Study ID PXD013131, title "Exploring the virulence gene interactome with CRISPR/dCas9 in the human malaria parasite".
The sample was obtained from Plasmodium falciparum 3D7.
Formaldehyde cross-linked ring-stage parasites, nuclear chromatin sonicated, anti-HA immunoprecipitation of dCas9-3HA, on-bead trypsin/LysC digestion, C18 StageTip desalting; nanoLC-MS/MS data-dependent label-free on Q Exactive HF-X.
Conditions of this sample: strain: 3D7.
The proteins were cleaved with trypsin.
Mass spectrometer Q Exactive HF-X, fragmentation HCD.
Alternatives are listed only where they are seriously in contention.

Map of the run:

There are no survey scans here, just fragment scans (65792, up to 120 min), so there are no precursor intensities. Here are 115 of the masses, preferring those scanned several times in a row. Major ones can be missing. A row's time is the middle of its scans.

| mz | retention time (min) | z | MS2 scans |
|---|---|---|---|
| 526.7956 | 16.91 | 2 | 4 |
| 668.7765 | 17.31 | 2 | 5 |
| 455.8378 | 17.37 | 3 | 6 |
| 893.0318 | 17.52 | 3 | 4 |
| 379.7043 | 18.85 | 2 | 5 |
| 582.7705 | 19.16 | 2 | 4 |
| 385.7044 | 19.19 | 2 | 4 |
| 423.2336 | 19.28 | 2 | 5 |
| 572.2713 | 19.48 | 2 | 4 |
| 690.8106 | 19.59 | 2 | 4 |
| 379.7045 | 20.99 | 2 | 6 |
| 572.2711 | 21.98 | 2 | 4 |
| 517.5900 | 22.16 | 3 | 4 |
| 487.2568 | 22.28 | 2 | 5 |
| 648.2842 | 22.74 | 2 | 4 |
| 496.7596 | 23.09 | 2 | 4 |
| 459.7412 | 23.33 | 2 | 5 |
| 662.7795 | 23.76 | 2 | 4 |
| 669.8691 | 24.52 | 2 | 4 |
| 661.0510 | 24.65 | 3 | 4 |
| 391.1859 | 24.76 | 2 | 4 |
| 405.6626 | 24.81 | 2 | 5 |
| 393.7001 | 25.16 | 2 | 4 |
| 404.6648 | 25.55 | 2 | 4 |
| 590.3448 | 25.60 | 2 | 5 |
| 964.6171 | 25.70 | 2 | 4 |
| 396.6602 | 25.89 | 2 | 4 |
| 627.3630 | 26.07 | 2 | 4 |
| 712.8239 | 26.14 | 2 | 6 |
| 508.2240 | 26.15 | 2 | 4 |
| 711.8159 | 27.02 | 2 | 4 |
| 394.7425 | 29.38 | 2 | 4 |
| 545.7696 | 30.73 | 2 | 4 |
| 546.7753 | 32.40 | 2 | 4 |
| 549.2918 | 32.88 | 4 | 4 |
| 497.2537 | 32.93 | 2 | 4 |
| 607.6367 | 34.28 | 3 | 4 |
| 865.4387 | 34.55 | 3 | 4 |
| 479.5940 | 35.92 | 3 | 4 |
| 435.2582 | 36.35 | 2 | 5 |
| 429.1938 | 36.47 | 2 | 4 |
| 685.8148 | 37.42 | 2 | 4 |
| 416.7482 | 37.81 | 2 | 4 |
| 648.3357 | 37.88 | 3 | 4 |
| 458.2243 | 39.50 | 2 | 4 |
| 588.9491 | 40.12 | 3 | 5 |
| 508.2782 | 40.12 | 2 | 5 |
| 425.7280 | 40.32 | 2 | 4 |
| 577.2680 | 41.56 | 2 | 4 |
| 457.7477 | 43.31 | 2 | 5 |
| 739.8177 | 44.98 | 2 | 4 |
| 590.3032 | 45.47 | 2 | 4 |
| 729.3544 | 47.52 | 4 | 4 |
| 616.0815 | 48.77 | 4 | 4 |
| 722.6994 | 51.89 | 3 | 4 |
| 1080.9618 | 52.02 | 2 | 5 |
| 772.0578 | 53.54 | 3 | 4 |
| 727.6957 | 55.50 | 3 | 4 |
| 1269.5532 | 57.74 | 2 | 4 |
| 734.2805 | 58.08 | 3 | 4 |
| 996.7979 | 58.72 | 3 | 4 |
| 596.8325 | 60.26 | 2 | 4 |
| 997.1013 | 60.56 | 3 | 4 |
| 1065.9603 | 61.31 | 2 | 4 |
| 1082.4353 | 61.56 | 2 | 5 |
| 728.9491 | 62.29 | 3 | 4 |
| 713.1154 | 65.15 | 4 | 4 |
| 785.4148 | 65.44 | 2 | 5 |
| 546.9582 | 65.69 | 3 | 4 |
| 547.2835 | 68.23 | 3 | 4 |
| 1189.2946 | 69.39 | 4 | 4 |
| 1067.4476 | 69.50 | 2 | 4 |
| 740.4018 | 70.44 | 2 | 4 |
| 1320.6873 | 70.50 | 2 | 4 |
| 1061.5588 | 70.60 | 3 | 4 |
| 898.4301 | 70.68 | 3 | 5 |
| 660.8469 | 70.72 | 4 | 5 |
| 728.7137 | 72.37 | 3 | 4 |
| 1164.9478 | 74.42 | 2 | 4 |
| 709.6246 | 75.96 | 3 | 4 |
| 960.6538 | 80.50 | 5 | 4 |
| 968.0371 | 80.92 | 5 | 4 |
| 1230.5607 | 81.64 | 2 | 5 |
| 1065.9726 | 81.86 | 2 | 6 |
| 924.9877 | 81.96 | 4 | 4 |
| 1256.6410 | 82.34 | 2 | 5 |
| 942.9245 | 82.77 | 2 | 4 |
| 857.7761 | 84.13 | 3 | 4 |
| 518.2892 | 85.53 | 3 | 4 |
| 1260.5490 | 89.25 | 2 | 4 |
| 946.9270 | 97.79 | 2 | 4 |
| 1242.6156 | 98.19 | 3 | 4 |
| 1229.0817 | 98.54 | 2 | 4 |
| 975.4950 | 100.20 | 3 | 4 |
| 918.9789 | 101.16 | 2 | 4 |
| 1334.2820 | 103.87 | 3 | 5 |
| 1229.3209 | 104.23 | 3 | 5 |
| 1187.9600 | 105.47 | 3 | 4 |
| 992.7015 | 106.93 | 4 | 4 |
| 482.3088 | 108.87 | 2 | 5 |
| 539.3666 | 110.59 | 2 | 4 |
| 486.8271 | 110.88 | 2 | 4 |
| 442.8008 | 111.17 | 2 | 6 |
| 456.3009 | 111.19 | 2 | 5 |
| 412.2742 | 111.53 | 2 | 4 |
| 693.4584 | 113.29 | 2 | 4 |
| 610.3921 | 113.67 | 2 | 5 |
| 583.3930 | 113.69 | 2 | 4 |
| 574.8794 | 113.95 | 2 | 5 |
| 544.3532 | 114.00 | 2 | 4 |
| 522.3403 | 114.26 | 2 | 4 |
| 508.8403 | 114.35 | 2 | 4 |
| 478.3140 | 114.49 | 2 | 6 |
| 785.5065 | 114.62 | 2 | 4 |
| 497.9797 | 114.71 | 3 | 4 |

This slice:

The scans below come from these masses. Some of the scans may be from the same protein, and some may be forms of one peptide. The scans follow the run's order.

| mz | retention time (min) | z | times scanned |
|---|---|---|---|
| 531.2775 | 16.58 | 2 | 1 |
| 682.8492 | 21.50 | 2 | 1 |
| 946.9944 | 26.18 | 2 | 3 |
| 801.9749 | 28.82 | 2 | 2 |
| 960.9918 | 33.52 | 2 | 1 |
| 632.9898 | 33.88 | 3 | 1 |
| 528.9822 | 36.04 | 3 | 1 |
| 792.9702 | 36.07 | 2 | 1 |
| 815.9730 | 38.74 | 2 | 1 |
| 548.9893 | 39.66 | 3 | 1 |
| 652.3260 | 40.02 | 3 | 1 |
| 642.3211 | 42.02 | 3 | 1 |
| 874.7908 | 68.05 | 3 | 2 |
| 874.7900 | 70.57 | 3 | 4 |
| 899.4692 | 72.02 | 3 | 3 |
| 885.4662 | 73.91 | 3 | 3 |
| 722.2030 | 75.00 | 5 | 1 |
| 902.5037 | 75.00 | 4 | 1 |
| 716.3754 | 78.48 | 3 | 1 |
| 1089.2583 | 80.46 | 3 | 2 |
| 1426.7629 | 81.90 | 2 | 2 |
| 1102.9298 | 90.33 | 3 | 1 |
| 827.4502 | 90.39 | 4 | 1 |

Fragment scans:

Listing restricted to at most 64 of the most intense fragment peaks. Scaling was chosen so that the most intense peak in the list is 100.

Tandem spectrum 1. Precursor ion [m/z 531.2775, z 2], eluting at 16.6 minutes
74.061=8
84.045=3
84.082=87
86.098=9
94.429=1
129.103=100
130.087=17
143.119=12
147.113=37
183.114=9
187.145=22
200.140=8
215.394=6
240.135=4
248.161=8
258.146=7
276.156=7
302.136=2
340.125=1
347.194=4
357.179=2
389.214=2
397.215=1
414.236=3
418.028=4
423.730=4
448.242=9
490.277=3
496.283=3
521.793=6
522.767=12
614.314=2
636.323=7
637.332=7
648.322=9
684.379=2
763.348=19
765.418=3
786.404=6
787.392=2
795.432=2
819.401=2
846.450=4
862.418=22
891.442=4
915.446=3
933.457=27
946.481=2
Fragment ions: 147.113 y1 +K, 276.156 y2 +E, 347.194 y3 +A, 448.242 y4 +T, 648.322 y6 +AE, 763.348 y7 +D, 862.418 y8 +V, 933.457 y9 +A, 200.140 b2 +KA, 414.236 b4 +VD, 614.314 b6 +AE, 786.404 b8 +TA, 915.446 b9 +E, 129.103 y1-H2O, 130.087 y1-NH3, 258.146 y2-H2O, 183.114 b2-NH3, 522.767 parent-NH3^2+, 302.136 internal-AET, 357.179 internal-AVDA, 74.061 immonium T, 84.045 immonium E-H2O, 84.082 immonium K-NH3
Putative peptide: KAVDAETAEK
Reliability: 0.99

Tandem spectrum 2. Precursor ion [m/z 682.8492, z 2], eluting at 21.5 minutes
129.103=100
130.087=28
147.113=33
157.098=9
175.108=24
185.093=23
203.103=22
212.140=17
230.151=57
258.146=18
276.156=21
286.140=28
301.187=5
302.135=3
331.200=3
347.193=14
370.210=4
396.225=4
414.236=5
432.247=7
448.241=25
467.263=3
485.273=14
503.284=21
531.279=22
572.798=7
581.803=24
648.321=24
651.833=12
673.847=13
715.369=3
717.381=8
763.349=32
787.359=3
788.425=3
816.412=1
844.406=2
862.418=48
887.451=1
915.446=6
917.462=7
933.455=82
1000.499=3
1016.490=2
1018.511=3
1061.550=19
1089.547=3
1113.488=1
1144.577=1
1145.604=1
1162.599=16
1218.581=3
Compared with scan 1, the neutral mass is about 303.14 Da heavier. Shared peaks include scan 1's y1, y2, y3, y4, y6, y7, y8 and y9. Moved by the same mass: scan 1's b2 to 503.284 (b5 here), b4 to 717.381 (b7 here), b6 to 917.462 (b9 here), b8 to 1089.547 (b11 here), b9 to 1218.581 (b12 here).
Fragment ions: 147.113 y1 +K, 276.156 y2 +E, 347.193 y3 +A, 448.241 y4 +T, 648.321 y6 +AE, 763.349 y7 +D, 862.418 y8 +V, 933.455 y9 +A, 1061.550 y10 +K, 531.279 y10^2+, 1162.599 y11 +T, 581.803 y11^2+, 203.103 b2 +TT, 432.247 b4 +TK, 503.284 b5 +A, 717.381 b7 +VD, 788.425 b8 +A, 917.462 b9 +E, 1018.511 b10 +T, 1089.547 b11 +A, 1218.581 b12 +E, 129.103 y1-H2O, 130.087 y1-NH3, 258.146 y2-H2O, 844.406 y8-H2O, 915.446 y9-H2O, 572.798 y11-H2O^2+, 185.093 b2-H2O, 286.140 b3-H2O, 414.236 b4-H2O, 485.273 b5-H2O, 1000.499 b10-H2O, 175.108 a2, 673.847 parent-H2O^2+, 212.140 internal-TK-H2O, 230.151 internal-TK, 301.187 internal-TKA, 302.135 internal-AET, 331.200 internal-TTK
Putative peptide: TTTKAVDAETAEK
Reliability: 0.99

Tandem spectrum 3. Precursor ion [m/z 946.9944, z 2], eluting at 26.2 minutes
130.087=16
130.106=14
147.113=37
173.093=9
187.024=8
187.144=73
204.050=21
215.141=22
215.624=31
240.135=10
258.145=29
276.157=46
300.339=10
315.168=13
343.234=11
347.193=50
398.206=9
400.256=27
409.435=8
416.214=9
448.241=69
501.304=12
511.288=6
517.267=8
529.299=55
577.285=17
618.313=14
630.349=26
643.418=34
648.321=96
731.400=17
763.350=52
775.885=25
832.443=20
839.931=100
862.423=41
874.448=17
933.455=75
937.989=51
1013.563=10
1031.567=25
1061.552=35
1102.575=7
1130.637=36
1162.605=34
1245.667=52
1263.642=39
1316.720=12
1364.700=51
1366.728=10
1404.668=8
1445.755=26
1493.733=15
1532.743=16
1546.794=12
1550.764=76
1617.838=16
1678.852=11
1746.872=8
Relative to scan 2, this peptide measures about 528.29 Da heavier. Recurring here: that scan's y3, y4, y6, y7, y8, y9, y10 and y11. Shifted by that mass: scan 2's b2 to 731.400 (b7 here), b5 to 1031.567 (b10 here), b7 to 1245.667 (b12 here), b8 to 1316.720 (b13 here), b9 to 1445.755 (b14 here).
Fragment ions: 147.113 y1 +K, 276.157 y2 +E, 347.193 y3 +A, 448.241 y4 +T, 577.285 y5 +E, 648.321 y6 +A, 763.350 y7 +D, 862.423 y8 +V, 933.455 y9 +A, 1061.552 y10 +K, 1162.605 y11 +T, 1263.642 y12 +T, 1364.700 y13 +T, 1493.733 y14 +E, 1550.764 y15 +G, 775.885 y15^2+, 1678.852 y16 +K, 839.931 y16^2+, 215.141 b2 +TL, 343.234 b3 +K, 400.256 b4 +G, 529.299 b5 +E, 630.349 b6 +T, 731.400 b7 +T, 832.443 b8 +T, 1031.567 b10 +KA, 1130.637 b11 +V, 1245.667 b12 +D, 1316.720 b13 +A, 1445.755 b14 +E, 1546.794 b15 +T, 1617.838 b16 +A, 1746.872 b17 +E, 130.087 y1-NH3, 258.145 y2-H2O, 1532.743 y15-H2O, 511.288 b5-H2O, 1013.563 b10-H2O, 187.144 a2, 501.304 a5, 937.989 parent-H2O^2+, 173.093 internal-TA, 315.168 internal-KGE, 416.214 internal-KGET
Putative peptide: TLKGETTTKAVDAETAEK
Reliability: 0.99

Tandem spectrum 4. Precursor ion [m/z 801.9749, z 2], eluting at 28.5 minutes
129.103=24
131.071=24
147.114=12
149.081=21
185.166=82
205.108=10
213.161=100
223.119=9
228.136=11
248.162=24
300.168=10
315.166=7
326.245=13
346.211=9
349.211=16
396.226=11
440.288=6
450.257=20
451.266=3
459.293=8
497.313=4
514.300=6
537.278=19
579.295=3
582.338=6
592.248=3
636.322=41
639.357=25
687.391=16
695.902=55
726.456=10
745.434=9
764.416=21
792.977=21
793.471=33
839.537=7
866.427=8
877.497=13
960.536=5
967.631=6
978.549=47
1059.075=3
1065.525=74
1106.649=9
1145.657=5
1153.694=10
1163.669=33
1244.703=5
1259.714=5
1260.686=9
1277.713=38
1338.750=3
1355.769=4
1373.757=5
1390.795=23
Fragment ions: 147.114 y1 +K, 248.162 y2 +T, 349.211 y3 +T, 450.257 y4 +T, 579.295 y5 +E, 636.322 y6 +G, 764.416 y7 +K, 877.497 y8 +L, 978.549 y9 +T, 1106.649 y10 +K, 1163.669 y11 +G, 582.338 y11^2+, 1277.713 y12 +N, 639.357 y12^2+, 1390.795 y13 +I, 695.902 y13^2+, 745.434 y14^2+ +V, 213.161 b2 +LV, 326.245 b3 +I, 440.288 b4 +N, 497.313 b5 +G, 726.456 b7 +KT, 839.537 b8 +L, 967.631 b9 +K, 1153.694 b11 +GE, 129.103 y1-H2O, 960.536 y9-H2O, 1145.657 y11-H2O, 1259.714 y12-H2O, 1260.686 y12-NH3, 1373.757 y13-NH3, 687.391 y13-NH3^2+, 1338.750 b13-NH3, 185.166 a2, 792.977 parent-H2O^2+, 793.471 parent-NH3^2+, 228.136 internal-IN, 300.168 internal-NGK, 315.166 internal-KGE
Putative peptide: LVINGKTLKGETTTK
Reliability: 0.99

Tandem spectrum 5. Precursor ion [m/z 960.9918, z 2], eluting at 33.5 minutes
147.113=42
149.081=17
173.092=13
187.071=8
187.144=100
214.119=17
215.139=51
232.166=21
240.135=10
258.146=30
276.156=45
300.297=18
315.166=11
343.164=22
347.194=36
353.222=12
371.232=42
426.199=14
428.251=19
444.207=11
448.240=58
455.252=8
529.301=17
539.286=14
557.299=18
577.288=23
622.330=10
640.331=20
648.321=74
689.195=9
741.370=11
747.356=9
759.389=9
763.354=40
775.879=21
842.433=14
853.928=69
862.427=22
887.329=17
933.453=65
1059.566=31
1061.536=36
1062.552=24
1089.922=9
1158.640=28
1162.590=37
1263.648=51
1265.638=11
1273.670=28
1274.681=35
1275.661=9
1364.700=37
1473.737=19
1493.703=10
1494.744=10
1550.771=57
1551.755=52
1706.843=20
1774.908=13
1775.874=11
Relative to scan 3, this peptide measures about 27.99 Da heavier. Shared peaks include scan 3's y8, y9, y10, y11, y12, y13, y15 and y15^2+. Moved by the same mass: that scan's b3 to 371.232, b4 to 428.251, b5 to 557.299, b7 to 759.389, b10 to 1059.566.
Fragment ions: 147.113 y1 +K, 276.156 y2 +E, 347.194 y3 +A, 448.240 y4 +T, 577.288 y5 +E, 648.321 y6 +A, 763.354 y7 +D, 862.427 y8 +V, 933.453 y9 +A, 1061.536 y10 +K, 1162.590 y11 +T, 1263.648 y12 +T, 1364.700 y13 +T, 747.356 y14^2+ +E, 1550.771 y15 +G, 775.879 y15^2+, 1706.843 y16 +K(+27.99), 853.928 y16^2+, 215.139 b2 +TL, 371.232 b3 +K(+27.99), 428.251 b4 +G, 557.299 b5 +E, 759.389 b7 +TT, 1059.566 b10 +TKA, 1158.640 b11 +V, 1273.670 b12 +D, 1473.737 b14 +AE, 258.146 y2-H2O, 353.222 b3-H2O, 539.286 b5-H2O, 640.331 b6-H2O, 741.370 b7-H2O, 842.433 b8-H2O, 187.144 a2, 529.301 a5, 173.092 internal-TA, 187.071 internal-GE, 214.119 internal-K(+27.99)G, 343.164 internal-K(+27.99)GE, 444.207 internal-K(+27.99)GET, 1274.681 b12 M+1
Putative peptide: TLK(+27.99)GETTTKAVDAETAEK
Reliability: 0.90

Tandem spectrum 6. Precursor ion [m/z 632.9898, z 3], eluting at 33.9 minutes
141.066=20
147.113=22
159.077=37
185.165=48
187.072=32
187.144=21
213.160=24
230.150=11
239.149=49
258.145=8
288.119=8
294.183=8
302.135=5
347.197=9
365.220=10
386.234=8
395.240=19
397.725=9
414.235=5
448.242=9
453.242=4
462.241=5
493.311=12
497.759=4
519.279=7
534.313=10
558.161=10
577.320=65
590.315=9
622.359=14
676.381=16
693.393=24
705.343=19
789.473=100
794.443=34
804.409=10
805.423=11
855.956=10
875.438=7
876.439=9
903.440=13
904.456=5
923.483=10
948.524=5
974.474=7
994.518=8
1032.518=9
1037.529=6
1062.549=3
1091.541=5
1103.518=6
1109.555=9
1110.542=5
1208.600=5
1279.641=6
Fragment ions: 147.113 y1 +K, 294.183 y2 +F, 365.220 y3 +A, 493.311 y4 +K, 622.359 y5 +E, 693.393 y6 +A, 347.197 y6^2+, 794.443 y7 +T, 397.725 y7^2+, 923.483 y8 +E, 462.241 y8^2+, 994.518 y9 +A, 497.759 y9^2+, 1109.555 y10 +D, 1208.600 y11 +V, 1279.641 y12 +A, 805.423 y15^2+ +TTK, 855.956 y16^2+ +T, 187.072 b2 +GE, 288.119 b3 +T, 903.440 b9, 974.474 b10 +A, 1103.518 b11 +E, 453.242 y8-H2O^2+, 1091.541 y10-H2O, 159.077 a2, 302.135 internal-AET, 414.235 internal-KAVD
Putative peptide: GETTTKAVDAETAEKAFK
Reliability: 0.99

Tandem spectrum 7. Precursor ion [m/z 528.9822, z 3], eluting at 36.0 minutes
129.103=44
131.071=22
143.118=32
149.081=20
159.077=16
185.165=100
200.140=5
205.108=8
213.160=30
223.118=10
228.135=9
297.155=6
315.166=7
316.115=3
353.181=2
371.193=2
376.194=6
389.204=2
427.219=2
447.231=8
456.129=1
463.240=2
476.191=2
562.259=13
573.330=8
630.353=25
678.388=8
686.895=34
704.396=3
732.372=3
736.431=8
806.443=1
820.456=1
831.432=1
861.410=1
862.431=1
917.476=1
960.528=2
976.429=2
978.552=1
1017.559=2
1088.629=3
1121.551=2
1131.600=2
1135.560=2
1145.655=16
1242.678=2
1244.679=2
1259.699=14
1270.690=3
Fragment ions: 1088.629 y10, 1145.655 y11 +G, 573.330 y11^2+, 1259.699 y12 +N, 630.353 y12^2+, 686.895 y13^2+ +I, 736.431 y14^2+ +V, 213.160 b2 +LV, 129.103 y1-H2O, 1242.678 y12-NH3, 185.165 a2, 200.140 internal-IN-CO, 228.135 internal-IN, 297.155 internal-KGE-H2O, 315.166 internal-KGE
Putative peptide: LVINGKTLKGETTT(-18.01)K
Reliability: 0.20
Alternatives: LVINGKT(-18.01)LKGETTTK (0.15); LVINGKTLKGET(-18.01)TTK (0.15); LVINGKTLKGETT(-18.01)TK (0.15)
The doubt is over which residue is modified.

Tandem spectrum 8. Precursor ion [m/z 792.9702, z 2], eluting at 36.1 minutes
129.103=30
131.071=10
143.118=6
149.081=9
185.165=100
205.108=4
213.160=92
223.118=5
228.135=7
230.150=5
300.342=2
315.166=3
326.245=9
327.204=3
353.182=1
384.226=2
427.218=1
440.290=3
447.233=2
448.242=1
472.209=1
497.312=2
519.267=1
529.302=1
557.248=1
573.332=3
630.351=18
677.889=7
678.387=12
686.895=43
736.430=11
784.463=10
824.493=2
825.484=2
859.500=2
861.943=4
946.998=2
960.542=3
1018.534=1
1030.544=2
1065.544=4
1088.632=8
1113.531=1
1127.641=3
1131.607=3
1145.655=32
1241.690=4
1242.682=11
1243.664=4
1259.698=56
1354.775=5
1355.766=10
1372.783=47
Fragment ions: 230.150 y2 +T(-18.01)K, 960.542 y9, 1088.632 y10 +K, 1145.655 y11 +G, 573.332 y11^2+, 1259.698 y12 +N, 630.351 y12^2+, 1372.783 y13 +I, 686.895 y13^2+, 736.430 y14^2+ +V, 213.160 b2 +LV, 326.245 b3 +I, 440.290 b4 +N, 497.312 b5 +G, 129.103 y1-H2O, 1127.641 y11-H2O, 1241.690 y12-H2O, 1242.682 y12-NH3, 1354.775 y13-H2O, 677.889 y13-H2O^2+, 185.165 a2, 784.463 parent-NH3^2+, 228.135 internal-IN, 315.166 internal-KGE, 327.204 internal-VIN, 384.226 internal-VING
Putative peptide: LVINGKTLKGETTT(-18.01)K
Reliability: 0.45
Alternatives: LVINGKTLKGET(-18.01)TTK (0.15); LVINGKTLKGETT(-18.01)TK (0.15); LVINGKTLKGE(-18.01)TTTK (0.15)
The doubt is over which residue is modified.

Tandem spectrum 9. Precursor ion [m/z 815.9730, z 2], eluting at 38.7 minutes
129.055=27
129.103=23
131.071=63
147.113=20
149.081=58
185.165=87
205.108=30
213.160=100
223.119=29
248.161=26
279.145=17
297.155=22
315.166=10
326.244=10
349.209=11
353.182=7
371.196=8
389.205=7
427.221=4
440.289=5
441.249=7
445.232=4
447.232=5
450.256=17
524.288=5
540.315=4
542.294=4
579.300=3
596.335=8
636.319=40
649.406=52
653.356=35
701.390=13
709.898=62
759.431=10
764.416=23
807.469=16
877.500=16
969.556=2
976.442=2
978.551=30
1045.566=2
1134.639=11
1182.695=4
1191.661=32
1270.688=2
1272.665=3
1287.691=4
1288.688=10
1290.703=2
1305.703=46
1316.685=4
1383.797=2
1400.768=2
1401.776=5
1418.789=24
Relative to scan 4, this peptide measures about 28.00 Da heavier. The peaks in common include that scan's y2, y3, y4, y5, y6, y7, y8 and y9. Shifted by that mass, divided by the ion's charge: scan 4's y10 to 1134.639, y11 to 1191.661, y11^2+ to 596.335, y12 to 1305.703, y12^2+ to 653.356.
Fragment ions: 147.113 y1 +K, 248.161 y2 +T, 349.209 y3 +T, 450.256 y4 +T, 579.300 y5 +E, 636.319 y6 +G, 764.416 y7 +K, 877.500 y8 +L, 978.551 y9 +T, 1134.639 y10 +K(+27.99), 1191.661 y11 +G, 596.335 y11^2+, 1305.703 y12 +N, 653.356 y12^2+, 1418.789 y13 +I, 709.898 y13^2+, 759.431 y14^2+ +V, 213.160 b2 +LV, 326.244 b3 +I, 440.289 b4 +N, 1383.797 b13, 129.103 y1-H2O, 1287.691 y12-H2O, 1288.688 y12-NH3, 1400.768 y13-H2O, 701.390 y13-NH3^2+, 185.165 a2, 807.469 parent-NH3^2+, 297.155 internal-GK(+27.99)T-H2O, 315.166 internal-GK(+27.99)T, 441.249 internal-INGK(+27.99)
Putative peptide: LVINGK(+27.99)TLKGETTTK
Reliability: 0.90

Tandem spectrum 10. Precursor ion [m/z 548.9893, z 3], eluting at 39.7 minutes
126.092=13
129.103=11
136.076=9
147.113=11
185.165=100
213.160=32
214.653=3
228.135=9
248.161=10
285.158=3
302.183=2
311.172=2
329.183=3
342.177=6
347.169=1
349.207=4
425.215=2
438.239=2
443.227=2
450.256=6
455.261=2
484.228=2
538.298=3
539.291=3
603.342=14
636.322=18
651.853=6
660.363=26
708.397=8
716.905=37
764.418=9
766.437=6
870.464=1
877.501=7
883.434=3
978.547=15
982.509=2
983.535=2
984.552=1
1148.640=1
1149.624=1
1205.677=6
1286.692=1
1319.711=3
Against scan 4, the neutral mass is about 42.01 Da heavier. The peaks in common include that scan's y1, y2, y3, y4, y6, y7, y8 and y9. Moved by the same mass, divided by the ion's charge: scan 4's y11 to 1205.677, y11^2+ to 603.342, y12 to 1319.711, y12^2+ to 660.363, y13^2+ to 716.905.
Fragment ions: 147.113 y1 +K, 248.161 y2 +T, 349.207 y3 +T, 450.256 y4 +T, 636.322 y6 +GE, 764.418 y7 +K, 877.501 y8 +L, 978.547 y9 +T, 1205.677 y11 +GK(+42.01), 603.342 y11^2+, 1319.711 y12 +N, 660.363 y12^2+, 716.905 y13^2+ +I, 766.437 y14^2+ +V, 213.160 b2 +LV, 129.103 y1-H2O, 651.853 y12-NH3^2+, 708.397 y13-NH3^2+, 185.165 a2, 228.135 internal-IN, 285.158 internal-ING, 311.172 internal-GK(+42.01)T-H2O, 329.183 internal-GK(+42.01)T, 342.177 internal-NGK(+42.01), 443.227 internal-NGK(+42.01)T, 455.261 internal-INGK(+42.01), 126.092 immonium K(ac)-NH3
Putative peptide: LVINGK(+42.01)TLKGETTTK
Reliability: 0.90

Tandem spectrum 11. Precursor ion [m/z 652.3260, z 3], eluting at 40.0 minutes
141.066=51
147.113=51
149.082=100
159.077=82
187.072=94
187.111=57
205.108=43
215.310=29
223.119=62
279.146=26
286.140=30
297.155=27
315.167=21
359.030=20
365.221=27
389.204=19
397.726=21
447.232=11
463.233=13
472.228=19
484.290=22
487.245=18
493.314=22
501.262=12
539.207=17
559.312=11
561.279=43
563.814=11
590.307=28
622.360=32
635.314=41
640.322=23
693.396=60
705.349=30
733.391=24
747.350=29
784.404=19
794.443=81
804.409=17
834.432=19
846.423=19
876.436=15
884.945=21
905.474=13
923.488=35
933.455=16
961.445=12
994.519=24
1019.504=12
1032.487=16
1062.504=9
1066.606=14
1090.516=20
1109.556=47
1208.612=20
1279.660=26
Compared with scan 6, the neutral mass is about 58.01 Da heavier. Shared peaks include that scan's y6, y7, y7^2+, y8, y9, y10, y11 and y12. Moved by the same mass, divided by the ion's charge: scan 6's b9 to 961.445, b10 to 1032.487, y15^2+ to 834.432, y16^2+ to 884.945.
Fragment ions: 147.113 y1 +K, 365.221 y3 +AF, 493.314 y4 +K, 622.360 y5 +E, 693.396 y6 +A, 794.443 y7 +T, 397.726 y7^2+, 923.488 y8 +E, 994.519 y9 +A, 1109.556 y10 +D, 1208.612 y11 +V, 1279.660 y12 +A, 733.391 y13^2+ +K(+58.01), 834.432 y15^2+ +TT, 884.945 y16^2+ +T, 590.307 y16^3+, 187.072 b2 +GE, 747.350 b7, 846.423 b8 +V, 961.445 b9 +D, 1032.487 b10 +A, 905.474 y8-H2O, 876.436 y16-NH3^2+, 472.228 b9-H2O^2+, 159.077 a2, 933.455 a9, 286.140 internal-AVD, 389.204 internal-TTK(+58.01)
Putative peptide: GETTTK(+58.01)AVDAETAEKAFK
Reliability: 0.75

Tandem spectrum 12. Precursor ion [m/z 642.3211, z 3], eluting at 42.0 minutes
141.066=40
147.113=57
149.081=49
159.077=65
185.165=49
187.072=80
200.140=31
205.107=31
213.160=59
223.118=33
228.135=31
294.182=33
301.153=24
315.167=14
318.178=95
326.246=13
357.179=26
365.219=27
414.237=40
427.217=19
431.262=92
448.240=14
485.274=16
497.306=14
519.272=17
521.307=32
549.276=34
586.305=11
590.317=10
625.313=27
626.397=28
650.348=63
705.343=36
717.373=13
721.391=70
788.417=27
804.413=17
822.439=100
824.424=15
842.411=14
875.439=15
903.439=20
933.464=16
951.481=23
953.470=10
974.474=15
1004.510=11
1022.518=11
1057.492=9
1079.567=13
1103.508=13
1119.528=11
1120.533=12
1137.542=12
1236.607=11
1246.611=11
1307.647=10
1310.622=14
Compared with scan 6, the neutral mass is about 27.99 Da heavier. Recurring here: scan 6's b2, b9, b10, y1, y2 and y3. Moved by the same mass: scan 6's y4 to 521.307, y5 to 650.348, y6 to 721.391, y7 to 822.439, y8 to 951.481.
Fragment ions: 147.113 y1 +K, 294.182 y2 +F, 365.219 y3 +A, 521.307 y4 +K(+27.99), 650.348 y5 +E, 721.391 y6 +A, 822.439 y7 +T, 951.481 y8 +E, 1022.518 y9 +A, 1137.542 y10 +D, 1236.607 y11 +V, 1307.647 y12 +A, 187.072 b2 +GE, 788.417 b8, 903.439 b9 +D, 974.474 b10 +A, 933.464 y8-H2O, 1004.510 y9-H2O, 1119.528 y10-H2O, 159.077 a2, 200.140 internal-KA, 228.135 internal-K(+27.99)A, 357.179 internal-AEK(+27.99), 414.237 internal-KAVD, 1120.533 y10-H2O M+1
Putative peptide: GETTTKAVDAETAEK(+27.99)AFK
Reliability: 0.90

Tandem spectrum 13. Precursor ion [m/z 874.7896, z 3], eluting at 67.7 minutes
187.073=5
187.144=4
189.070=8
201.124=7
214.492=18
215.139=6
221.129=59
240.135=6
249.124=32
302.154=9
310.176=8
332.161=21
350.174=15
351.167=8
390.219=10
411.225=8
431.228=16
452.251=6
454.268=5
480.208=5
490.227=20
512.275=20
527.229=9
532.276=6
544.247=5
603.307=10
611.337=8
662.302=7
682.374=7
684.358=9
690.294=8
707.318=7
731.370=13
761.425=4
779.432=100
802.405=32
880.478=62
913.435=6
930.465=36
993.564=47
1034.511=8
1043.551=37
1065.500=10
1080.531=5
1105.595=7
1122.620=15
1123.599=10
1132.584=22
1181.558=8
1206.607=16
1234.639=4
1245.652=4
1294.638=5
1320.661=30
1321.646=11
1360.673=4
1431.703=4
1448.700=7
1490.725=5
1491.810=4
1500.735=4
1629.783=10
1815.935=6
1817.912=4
Fragment ions: 310.176 y2 +YK, 411.225 y3 +T, 512.275 y4 +T, 611.337 y5 +V, 682.374 y6 +A, 779.432 y7 +P, 390.219 y7^2+, 880.478 y8 +T, 993.564 y9 +L, 1122.620 y10 +E, 1815.935 y17, 249.124 b2 +TF, 350.174 b3 +T, 1132.584 b10, 1245.652 b11 +I, 1360.673 b12 +D, 1500.735 b14 +AS(-18.01), 1629.783 b15 +E, 761.425 y7-H2O, 1105.595 y10-NH3, 332.161 b3-H2O, 431.228 b4-H2O, 532.276 b5-H2O, 221.129 a2, 187.073 internal-DA, 187.144 internal-LT-CO, 201.124 internal-TV, 215.139 internal-LT, 454.268 internal-KPEV
Putative peptide: TFTVTEKPEVIDAS(-18.01)ELTPAVTTYK
Reliability: 0.55
Alternatives: TFTVTEKPEVID(-18.01)ASELTPAVTTYK (0.30)
The doubt is over which residue is modified.

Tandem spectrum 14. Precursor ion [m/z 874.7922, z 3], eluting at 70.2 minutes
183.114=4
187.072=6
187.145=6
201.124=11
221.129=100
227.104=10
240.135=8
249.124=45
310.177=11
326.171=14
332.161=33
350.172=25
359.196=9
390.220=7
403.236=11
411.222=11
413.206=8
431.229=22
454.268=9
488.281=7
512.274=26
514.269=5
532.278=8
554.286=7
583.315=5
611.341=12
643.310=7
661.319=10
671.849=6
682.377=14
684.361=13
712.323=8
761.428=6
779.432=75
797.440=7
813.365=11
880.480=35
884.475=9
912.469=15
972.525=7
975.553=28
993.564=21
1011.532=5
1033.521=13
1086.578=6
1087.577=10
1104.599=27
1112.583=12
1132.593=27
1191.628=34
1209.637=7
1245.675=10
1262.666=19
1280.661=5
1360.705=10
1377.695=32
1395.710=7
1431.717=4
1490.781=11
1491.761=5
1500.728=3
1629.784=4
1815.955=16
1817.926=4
Fragment ions: 310.177 y2 +YK, 411.222 y3 +T, 512.274 y4 +T, 611.341 y5 +V, 682.377 y6 +A, 779.432 y7 +P, 390.220 y7^2+, 880.480 y8 +T, 993.564 y9 +L, 1104.599 y10 +E(-18.01), 1191.628 y11 +S, 1262.666 y12 +A, 1377.695 y13 +D, 1490.781 y14 +I, 1815.955 y17 +PEV, 972.525 y18^2+ +K, 1087.577 y20^2+ +TE, 249.124 b2 +TF, 350.172 b3 +T, 1033.521 b9, 1132.593 b10 +V, 1245.675 b11 +I, 1360.705 b12 +D, 761.428 y7-H2O, 975.553 y9-H2O, 488.281 y9-H2O^2+, 1086.578 y10-H2O, 332.161 b3-H2O, 431.229 b4-H2O, 532.278 b5-H2O, 661.319 b6-H2O, 671.849 b12-H2O^2+, 221.129 a2, 183.114 internal-TV-H2O, 187.072 internal-DA, 201.124 internal-TV, 227.104 internal-PE, 326.171 internal-PEV, 359.196 internal-TEK, 413.206 internal-SE(-18.01)LT, 454.268 internal-KPEV, 554.286 internal-PEVID
Putative peptide: TFTVTEKPEVIDASE(-18.01)LTPAVTTYK
Reliability: 0.70
Alternatives: TFTVTEKPEVIDAS(-18.01)ELTPAVTTYK (0.15)
The doubt is over which residue is modified.

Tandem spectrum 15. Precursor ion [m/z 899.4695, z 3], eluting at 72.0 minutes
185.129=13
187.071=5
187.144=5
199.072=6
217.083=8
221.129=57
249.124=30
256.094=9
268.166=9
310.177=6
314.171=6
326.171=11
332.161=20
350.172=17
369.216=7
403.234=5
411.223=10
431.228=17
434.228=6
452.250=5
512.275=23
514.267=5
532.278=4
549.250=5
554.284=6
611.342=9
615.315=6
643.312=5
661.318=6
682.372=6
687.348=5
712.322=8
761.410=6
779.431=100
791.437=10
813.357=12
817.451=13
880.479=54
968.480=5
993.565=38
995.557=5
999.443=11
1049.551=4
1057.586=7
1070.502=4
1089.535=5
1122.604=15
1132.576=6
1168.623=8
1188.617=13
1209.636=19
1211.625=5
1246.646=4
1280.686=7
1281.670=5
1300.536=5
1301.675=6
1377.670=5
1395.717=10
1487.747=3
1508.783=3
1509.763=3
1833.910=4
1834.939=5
Fragment ions: 310.177 y2 +YK, 411.223 y3 +T, 512.275 y4 +T, 611.342 y5 +V, 682.372 y6 +A, 779.431 y7 +P, 880.479 y8 +T, 993.565 y9 +L, 1122.604 y10 +E, 1209.636 y11 +S, 1280.686 y12 +A, 1395.717 y13 +D, 1508.783 y14 +I, 249.124 b2 +TF, 350.172 b3 +T, 1089.535 b9, 1188.617 b10 +V, 1487.747 b13 +IDA, 761.410 y7-H2O, 332.161 b3-H2O, 431.228 b4-H2O, 532.278 b5-H2O, 661.318 b6-H2O, 221.129 a2, 187.071 internal-DA, 199.072 internal-SE-H2O, 217.083 internal-SE, 268.166 internal-PAV, 314.171 internal-EK(+56.03), 326.171 internal-PEV, 369.216 internal-TPAV, 554.284 internal-PEVID
Putative peptide: TFTVTEK(+56.03)PEVIDASELTPAVTTYK
Reliability: 0.90

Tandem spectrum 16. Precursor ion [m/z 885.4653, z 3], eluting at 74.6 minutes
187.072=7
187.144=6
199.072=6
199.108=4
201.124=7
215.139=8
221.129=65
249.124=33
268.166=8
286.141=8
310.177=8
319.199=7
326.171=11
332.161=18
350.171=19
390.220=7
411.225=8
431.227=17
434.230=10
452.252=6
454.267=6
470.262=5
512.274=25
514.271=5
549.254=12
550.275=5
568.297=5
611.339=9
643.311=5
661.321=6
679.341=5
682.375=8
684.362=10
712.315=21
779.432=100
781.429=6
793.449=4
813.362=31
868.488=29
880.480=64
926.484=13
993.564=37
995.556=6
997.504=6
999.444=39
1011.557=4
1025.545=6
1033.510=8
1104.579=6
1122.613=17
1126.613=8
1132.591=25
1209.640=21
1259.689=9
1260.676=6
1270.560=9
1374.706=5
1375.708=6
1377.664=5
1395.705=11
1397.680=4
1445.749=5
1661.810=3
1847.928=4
Fragment ions: no ion series assigned
Putative peptide: unassigned

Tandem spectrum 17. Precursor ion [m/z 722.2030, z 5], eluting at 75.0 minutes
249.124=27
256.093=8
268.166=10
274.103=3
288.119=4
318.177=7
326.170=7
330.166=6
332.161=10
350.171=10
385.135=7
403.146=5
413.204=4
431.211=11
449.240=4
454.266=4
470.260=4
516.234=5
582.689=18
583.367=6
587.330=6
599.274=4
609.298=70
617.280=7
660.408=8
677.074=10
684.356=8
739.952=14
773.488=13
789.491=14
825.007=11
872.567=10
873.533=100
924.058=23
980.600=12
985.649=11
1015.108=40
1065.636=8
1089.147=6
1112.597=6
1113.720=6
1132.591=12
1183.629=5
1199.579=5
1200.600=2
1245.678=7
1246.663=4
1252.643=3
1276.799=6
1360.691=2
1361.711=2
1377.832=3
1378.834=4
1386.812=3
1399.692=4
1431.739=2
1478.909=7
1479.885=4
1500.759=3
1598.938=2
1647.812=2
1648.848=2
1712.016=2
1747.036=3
Fragment ions: 660.408 y6, 773.488 y7 +I, 872.567 y8 +V, 985.649 y9 +L, 1113.720 y10 +K, 1276.799 y11 +Y, 1377.832 y12 +T, 1478.909 y13 +T, 739.952 y13^2+, 789.491 y14^2+ +V, 825.007 y15^2+ +A, 873.533 y16^2+ +P, 582.689 y16^3+, 924.058 y17^2+ +T, 980.600 y18^2+ +L, 249.124 b2 +TF, 350.171 b3 +T, 449.240 b4 +V, 1132.591 b10, 1245.678 b11 +I, 1360.691 b12 +D, 1431.739 b13 +A, 1647.812 b15 +SE, 332.161 b3-H2O, 1500.759 b14-H2O, 256.093 internal-DAS-H2O, 268.166 internal-PAV, 274.103 internal-DAS, 288.119 internal-ASE, 326.170 internal-PEV, 330.166 internal-VTE, 403.146 internal-DASE, 431.211 internal-TVTE, 454.266 internal-KPEV, 470.260 internal-PAVTT, 1378.834 y12 M+1
Putative peptide: TFTVTEKPEVIDASELTPAVTTYKLVINGKTLK
Reliability: 0.99

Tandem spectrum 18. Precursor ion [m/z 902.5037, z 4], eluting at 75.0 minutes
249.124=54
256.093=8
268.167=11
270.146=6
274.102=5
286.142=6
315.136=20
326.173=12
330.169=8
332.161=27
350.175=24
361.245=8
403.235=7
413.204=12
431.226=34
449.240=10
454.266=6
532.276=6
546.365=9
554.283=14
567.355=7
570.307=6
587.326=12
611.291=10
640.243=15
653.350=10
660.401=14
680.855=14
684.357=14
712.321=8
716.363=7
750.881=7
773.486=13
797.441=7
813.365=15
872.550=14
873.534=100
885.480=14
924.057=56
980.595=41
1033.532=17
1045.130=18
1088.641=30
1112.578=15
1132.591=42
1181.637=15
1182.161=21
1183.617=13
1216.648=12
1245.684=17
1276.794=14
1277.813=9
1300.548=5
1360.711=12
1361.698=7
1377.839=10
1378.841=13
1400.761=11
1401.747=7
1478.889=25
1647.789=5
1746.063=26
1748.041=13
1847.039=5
Same neutral mass as scan 17, in a different charge state and at about the same time. Shared peaks include that scan's y7, y8, y11, y12, y13, y16^2+, y17^2+ and y18^2+.
Fragment ions: 361.245 y3 +TLK, 546.365 y5 +GK, 660.401 y6 +N, 773.486 y7 +I, 872.550 y8 +V, 1276.794 y11 +YKL, 1377.839 y12 +T, 1478.889 y13 +T, 1746.063 y16 +PAV, 873.534 y16^2+, 924.057 y17^2+ +T, 980.595 y18^2+ +L, 1045.130 y19^2+ +E, 1088.641 y20^2+ +S, 1400.761 y26^2+, 249.124 b2 +TF, 350.175 b3 +T, 449.240 b4 +V, 1033.532 b9, 1132.591 b10 +V, 1245.684 b11 +I, 1360.711 b12 +D, 680.855 b12^2+, 716.363 b13^2+ +A, 1647.789 b15 +SE, 332.161 b3-H2O, 431.226 b4-H2O, 532.276 b5-H2O, 750.881 b14-H2O^2+, 256.093 internal-DAS-H2O, 268.167 internal-PAV, 270.146 internal-TPA, 274.102 internal-DAS, 326.173 internal-PEV, 330.169 internal-VTE, 454.266 internal-KPEV, 554.283 internal-PEVID, 1378.841 y12 M+1
Putative peptide: TFTVTEKPEVIDASELTPAVTTYKLVINGKTLK
Reliability: 0.99

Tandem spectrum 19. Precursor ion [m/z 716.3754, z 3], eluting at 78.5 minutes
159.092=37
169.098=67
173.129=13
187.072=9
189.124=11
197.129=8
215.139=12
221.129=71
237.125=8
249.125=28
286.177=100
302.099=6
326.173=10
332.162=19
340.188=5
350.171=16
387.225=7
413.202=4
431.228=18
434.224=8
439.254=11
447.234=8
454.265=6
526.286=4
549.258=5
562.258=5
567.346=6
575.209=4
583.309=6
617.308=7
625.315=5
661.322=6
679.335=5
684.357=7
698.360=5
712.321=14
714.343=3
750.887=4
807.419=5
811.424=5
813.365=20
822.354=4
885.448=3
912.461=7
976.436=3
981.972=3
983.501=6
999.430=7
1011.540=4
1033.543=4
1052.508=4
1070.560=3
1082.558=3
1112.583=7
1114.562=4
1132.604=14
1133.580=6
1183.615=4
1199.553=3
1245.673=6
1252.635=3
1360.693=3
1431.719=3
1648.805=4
Relative to scan 17, this peptide measures about 1459.87 Da lighter. Shared peaks include scan 17's b2, b3, b10, b11, b12 and b13.
Fragment ions: 189.124 y2 +AV, 286.177 y3 +P, 387.225 y4 +T, 249.125 b2 +TF, 350.171 b3 +T, 679.335 b6 +VTE, 807.419 b7 +K, 1132.604 b10 +PEV, 1245.673 b11 +I, 1360.693 b12 +D, 1431.719 b13 +A, 698.360 y7-H2O, 332.162 b3-H2O, 431.228 b4-H2O, 661.322 b6-H2O, 1114.562 b10-H2O, 750.887 b14-H2O^2+, 221.129 a2, 169.098 internal-PA, 187.072 internal-DA, 197.129 internal-LT-H2O, 215.139 internal-LT, 326.173 internal-PEV, 439.254 internal-PEVI, 454.265 internal-KPEV
Putative peptide: TFTVTEKPEVIDASELTPAV
Reliability: 0.99

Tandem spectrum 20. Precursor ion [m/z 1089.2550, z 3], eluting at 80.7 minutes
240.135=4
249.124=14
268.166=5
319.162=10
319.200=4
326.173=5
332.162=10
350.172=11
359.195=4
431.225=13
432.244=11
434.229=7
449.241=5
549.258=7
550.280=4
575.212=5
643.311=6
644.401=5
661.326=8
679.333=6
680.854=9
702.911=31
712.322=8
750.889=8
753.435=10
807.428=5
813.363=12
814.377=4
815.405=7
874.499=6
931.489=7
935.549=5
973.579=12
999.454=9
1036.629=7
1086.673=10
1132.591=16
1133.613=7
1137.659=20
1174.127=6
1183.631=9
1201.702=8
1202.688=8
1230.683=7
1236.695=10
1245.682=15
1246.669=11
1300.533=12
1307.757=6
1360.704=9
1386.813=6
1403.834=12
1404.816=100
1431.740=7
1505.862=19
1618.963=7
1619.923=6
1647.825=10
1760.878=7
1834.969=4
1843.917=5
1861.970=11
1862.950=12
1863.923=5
Relative to scan 17, the neutral mass is about 341.24 Da lighter. Shared peaks include that scan's b2, b3, b4, b10, b11, b12, b13 and b15. Moved by the same mass, divided by the ion's charge: that scan's y7 to 432.244 (y4 here), y9 to 644.401 (y6 here), y11 to 935.549 (y8 here), y13 to 1137.659 (y10 here), y16^2+ to 702.911 (y13^2+ here).
Fragment ions: 319.162 y3 +N(+0.98)GK, 432.244 y4 +I, 644.401 y6 +LV, 935.549 y8 +YK, 1137.659 y10 +TT, 1307.757 y12 +AV, 1404.816 y13 +P, 702.911 y13^2+, 1505.862 y14 +T, 753.435 y14^2+, 1618.963 y15 +L, 874.499 y16^2+ +E, 249.124 b2 +TF, 350.172 b3 +T, 449.241 b4 +V, 679.333 b6 +TE, 807.428 b7 +K, 1132.591 b10 +PEV, 1245.682 b11 +I, 1360.704 b12 +D, 680.854 b12^2+, 1431.740 b13 +A, 1647.825 b15 +SE, 1386.813 y13-H2O, 332.162 b3-H2O, 431.225 b4-H2O, 661.326 b6-H2O, 750.889 b14-H2O^2+, 815.405 b15-H2O^2+, 268.166 internal-PAV, 326.173 internal-PEV, 359.195 internal-TEK
Putative peptide: TFTVTEKPEVIDASELTPAVTTYKLVIN(+0.98)GK
Reliability: 0.95

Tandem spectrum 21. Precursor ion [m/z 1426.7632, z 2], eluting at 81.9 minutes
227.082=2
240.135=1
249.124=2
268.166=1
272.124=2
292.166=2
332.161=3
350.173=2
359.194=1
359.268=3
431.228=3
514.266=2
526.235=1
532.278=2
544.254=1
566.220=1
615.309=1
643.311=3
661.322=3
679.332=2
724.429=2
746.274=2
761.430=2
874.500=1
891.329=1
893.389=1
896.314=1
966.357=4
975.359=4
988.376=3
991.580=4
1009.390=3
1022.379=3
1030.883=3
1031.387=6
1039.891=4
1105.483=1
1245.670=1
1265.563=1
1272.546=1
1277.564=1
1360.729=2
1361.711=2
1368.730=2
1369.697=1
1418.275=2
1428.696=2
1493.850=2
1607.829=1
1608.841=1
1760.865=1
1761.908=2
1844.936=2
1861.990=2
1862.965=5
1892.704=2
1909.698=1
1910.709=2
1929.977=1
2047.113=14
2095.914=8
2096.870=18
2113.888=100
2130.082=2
Compared with scan 19, this peptide measures about 705.41 Da heavier. Recurring here: scan 19's b2, b3, b6 and b11. Shifted by that mass: that scan's y3 to 991.580 (y9 here).
Fragment ions: 359.268 y3 +KLV, 724.429 y6 +TTY, 991.580 y9 +PAV, 1607.829 y15, 249.124 b2 +TF, 350.173 b3 +T, 679.332 b6 +VTE, 1245.670 b11, 1760.865 b16, 332.161 b3-H2O, 431.228 b4-H2O, 532.278 b5-H2O, 661.322 b6-H2O, 1844.936 b17-NH3, 1418.275 parent-NH3^2+, 1608.841 y15 M+1
Putative peptide: TFTVTEKPEVIDASELTPAVTTYKLV
Reliability: 0.90

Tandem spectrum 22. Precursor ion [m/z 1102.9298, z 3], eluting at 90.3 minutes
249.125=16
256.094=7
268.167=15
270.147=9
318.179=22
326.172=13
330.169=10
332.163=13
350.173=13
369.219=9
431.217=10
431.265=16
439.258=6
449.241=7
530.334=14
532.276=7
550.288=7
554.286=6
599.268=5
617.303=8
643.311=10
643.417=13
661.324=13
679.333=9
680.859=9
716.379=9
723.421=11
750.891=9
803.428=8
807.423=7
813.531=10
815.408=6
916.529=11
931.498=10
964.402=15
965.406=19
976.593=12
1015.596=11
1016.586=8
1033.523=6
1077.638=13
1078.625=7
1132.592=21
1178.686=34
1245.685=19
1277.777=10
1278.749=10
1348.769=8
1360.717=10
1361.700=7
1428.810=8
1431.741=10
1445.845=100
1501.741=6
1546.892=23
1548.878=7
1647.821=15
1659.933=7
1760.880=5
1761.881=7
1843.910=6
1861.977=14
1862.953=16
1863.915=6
Against scan 20, this peptide measures about 41.02 Da heavier. Recurring here: scan 20's b6, b7, b10, b11, b12, b12^2+, b13 and b15. Moved by the same mass, divided by the ion's charge: scan 20's y8 to 976.593, y10 to 1178.686, y12 to 1348.769, y13 to 1445.845, y13^2+ to 723.421.
Fragment ions: 318.179 y3 +NGK, 431.265 y4 +I, 530.334 y5 +V, 643.417 y6 +L, 813.531 y7 +K(+42.01), 976.593 y8 +Y, 1077.638 y9 +T, 1178.686 y10 +T, 1277.777 y11 +V, 1348.769 y12 +A, 1445.845 y13 +P, 723.421 y13^2+, 1546.892 y14 +T, 249.125 b2 +TF, 350.173 b3 +T, 449.241 b4 +V, 550.288 b5 +T, 679.333 b6 +E, 807.423 b7 +K, 1033.523 b9 +PE, 1132.592 b10 +V, 1245.685 b11 +I, 1360.717 b12 +D, 680.859 b12^2+, 1431.741 b13 +A, 716.379 b13^2+, 1647.821 b15 +SE, 1760.880 b16 +L, 1861.977 b17 +T, 931.498 b17^2+, 1428.810 y13-NH3, 332.163 b3-H2O, 532.276 b5-H2O, 661.324 b6-H2O, 1501.741 b14-NH3, 750.891 b14-H2O^2+, 815.408 b15-H2O^2+, 1843.910 b17-H2O, 268.167 internal-PAV, 270.147 internal-TPA, 326.172 internal-PEV, 330.169 internal-VTE, 431.217 internal-TVTE, 439.258 internal-PEVI, 554.286 internal-PEVID, 1761.881 b16 M+1
Putative peptide: TFTVTEKPEVIDASELTPAVTTYK(+42.01)LVINGK
Reliability: 0.90

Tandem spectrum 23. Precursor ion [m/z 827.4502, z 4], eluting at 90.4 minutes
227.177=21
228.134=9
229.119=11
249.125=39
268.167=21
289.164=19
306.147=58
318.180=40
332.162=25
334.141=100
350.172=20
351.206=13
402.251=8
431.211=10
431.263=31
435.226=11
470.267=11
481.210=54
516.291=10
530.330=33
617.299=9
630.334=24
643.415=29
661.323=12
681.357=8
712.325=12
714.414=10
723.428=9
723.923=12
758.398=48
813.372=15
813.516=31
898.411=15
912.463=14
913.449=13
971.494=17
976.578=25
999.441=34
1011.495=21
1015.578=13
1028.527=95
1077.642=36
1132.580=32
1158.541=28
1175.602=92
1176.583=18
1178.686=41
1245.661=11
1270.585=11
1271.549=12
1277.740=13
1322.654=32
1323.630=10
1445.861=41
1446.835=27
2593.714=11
Same neutral mass as scan 22, in a different charge state and at about the same time. Recurring here: scan 22's y5, y6, y7, y8, y9, y10, y13 and y13^2+.
Fragment ions: 318.180 y3 +NGK, 431.263 y4 +I, 530.330 y5 +V, 643.415 y6 +L, 813.516 y7 +K(+42.01), 976.578 y8 +Y, 1077.642 y9 +T, 1178.686 y10 +T, 1277.740 y11 +V, 1445.861 y13 +PA, 723.428 y13^2+, 516.291 y14^3+ +T, 249.125 b2 +TF, 350.172 b3 +T, 1132.580 b10, 1245.661 b11 +I, 714.414 y13-H2O^2+, 332.162 b3-H2O, 661.323 b6-H2O, 971.494 b18-NH3^2+, 268.167 internal-PAV, 431.211 internal-TVTE, 435.226 internal-TYK(+42.01)
Putative peptide: TFTVTEKPEVIDASELTPAVTTYK(+42.01)LVINGK
Reliability: 0.90

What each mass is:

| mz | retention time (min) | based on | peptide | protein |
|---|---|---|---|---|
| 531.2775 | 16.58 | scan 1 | KAVDAETAEK | spg of Streptococcus sp., a contaminant |
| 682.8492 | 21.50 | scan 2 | TTTKAVDAETAEK | spg of Streptococcus sp., a contaminant |
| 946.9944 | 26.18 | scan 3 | TLKGETTTKAVDAETAEK | spg of Streptococcus sp., a contaminant |
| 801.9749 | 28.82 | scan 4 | LVINGKTLKGETTTK | spg of Streptococcus sp., a contaminant |
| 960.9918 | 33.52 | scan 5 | TLK(+27.99)GETTTKAVDAETAEK | spg of Streptococcus sp., a contaminant |
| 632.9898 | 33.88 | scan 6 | GETTTKAVDAETAEKAFK | spg of Streptococcus sp., a contaminant |
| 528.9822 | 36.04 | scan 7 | LVINGKTLKGETTT(-18.01)K (only a guess) | spg of Streptococcus sp., a contaminant, if the peptide is right |
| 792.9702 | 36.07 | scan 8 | LVINGKTLKGETTT(-18.01)K (site uncertain) | spg of Streptococcus sp., a contaminant |
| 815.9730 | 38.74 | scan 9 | LVINGK(+27.99)TLKGETTTK | spg of Streptococcus sp., a contaminant |
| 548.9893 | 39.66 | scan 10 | LVINGK(+42.01)TLKGETTTK | spg of Streptococcus sp., a contaminant |
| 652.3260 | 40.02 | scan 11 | GETTTK(+58.01)AVDAETAEKAFK (uncertain) | spg of Streptococcus sp., a contaminant, if the peptide is right |
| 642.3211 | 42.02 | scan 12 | GETTTKAVDAETAEK(+27.99)AFK | spg of Streptococcus sp., a contaminant |
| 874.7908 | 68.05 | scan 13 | TFTVTEKPEVIDAS(-18.01)ELTPAVTTYK (site uncertain) | spg of Streptococcus sp., a contaminant |
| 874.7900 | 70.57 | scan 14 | TFTVTEKPEVIDASE(-18.01)LTPAVTTYK (site uncertain) | spg of Streptococcus sp., a contaminant |
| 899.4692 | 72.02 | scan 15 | TFTVTEK(+56.03)PEVIDASELTPAVTTYK | spg of Streptococcus sp., a contaminant |
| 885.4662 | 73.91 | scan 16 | unlabelled | - |
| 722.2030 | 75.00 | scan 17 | TFTVTEKPEVIDASELTPAVTTYKLVINGKTLK | spg of Streptococcus sp., a contaminant |
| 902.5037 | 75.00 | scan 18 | TFTVTEKPEVIDASELTPAVTTYKLVINGKTLK | spg of Streptococcus sp., a contaminant |
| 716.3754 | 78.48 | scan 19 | TFTVTEKPEVIDASELTPAV | spg of Streptococcus sp., a contaminant |
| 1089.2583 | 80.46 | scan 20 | TFTVTEKPEVIDASELTPAVTTYKLVIN(+0.98)GK | spg of Streptococcus sp., a contaminant |
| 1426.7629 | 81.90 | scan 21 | TFTVTEKPEVIDASELTPAVTTYKLV | spg of Streptococcus sp., a contaminant |
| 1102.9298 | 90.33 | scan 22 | TFTVTEKPEVIDASELTPAVTTYK(+42.01)LVINGK | spg of Streptococcus sp., a contaminant |
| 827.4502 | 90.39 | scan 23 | TFTVTEKPEVIDASELTPAVTTYK(+42.01)LVINGK | spg of Streptococcus sp., a contaminant |

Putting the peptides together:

- Scans 1, 2, 3, 4, 5, 6, 8, 9, 10, 12, 13, 14, 15, 17, 18, 19, 20, 21, 22 and 23: 10 peptides of Immunoglobulin G-binding protein G (spg, P06654, Streptococcus sp.), a common contaminant. These scans cover residues 277-327 of its 448 residues. Scans 7 and 11 may belong here too.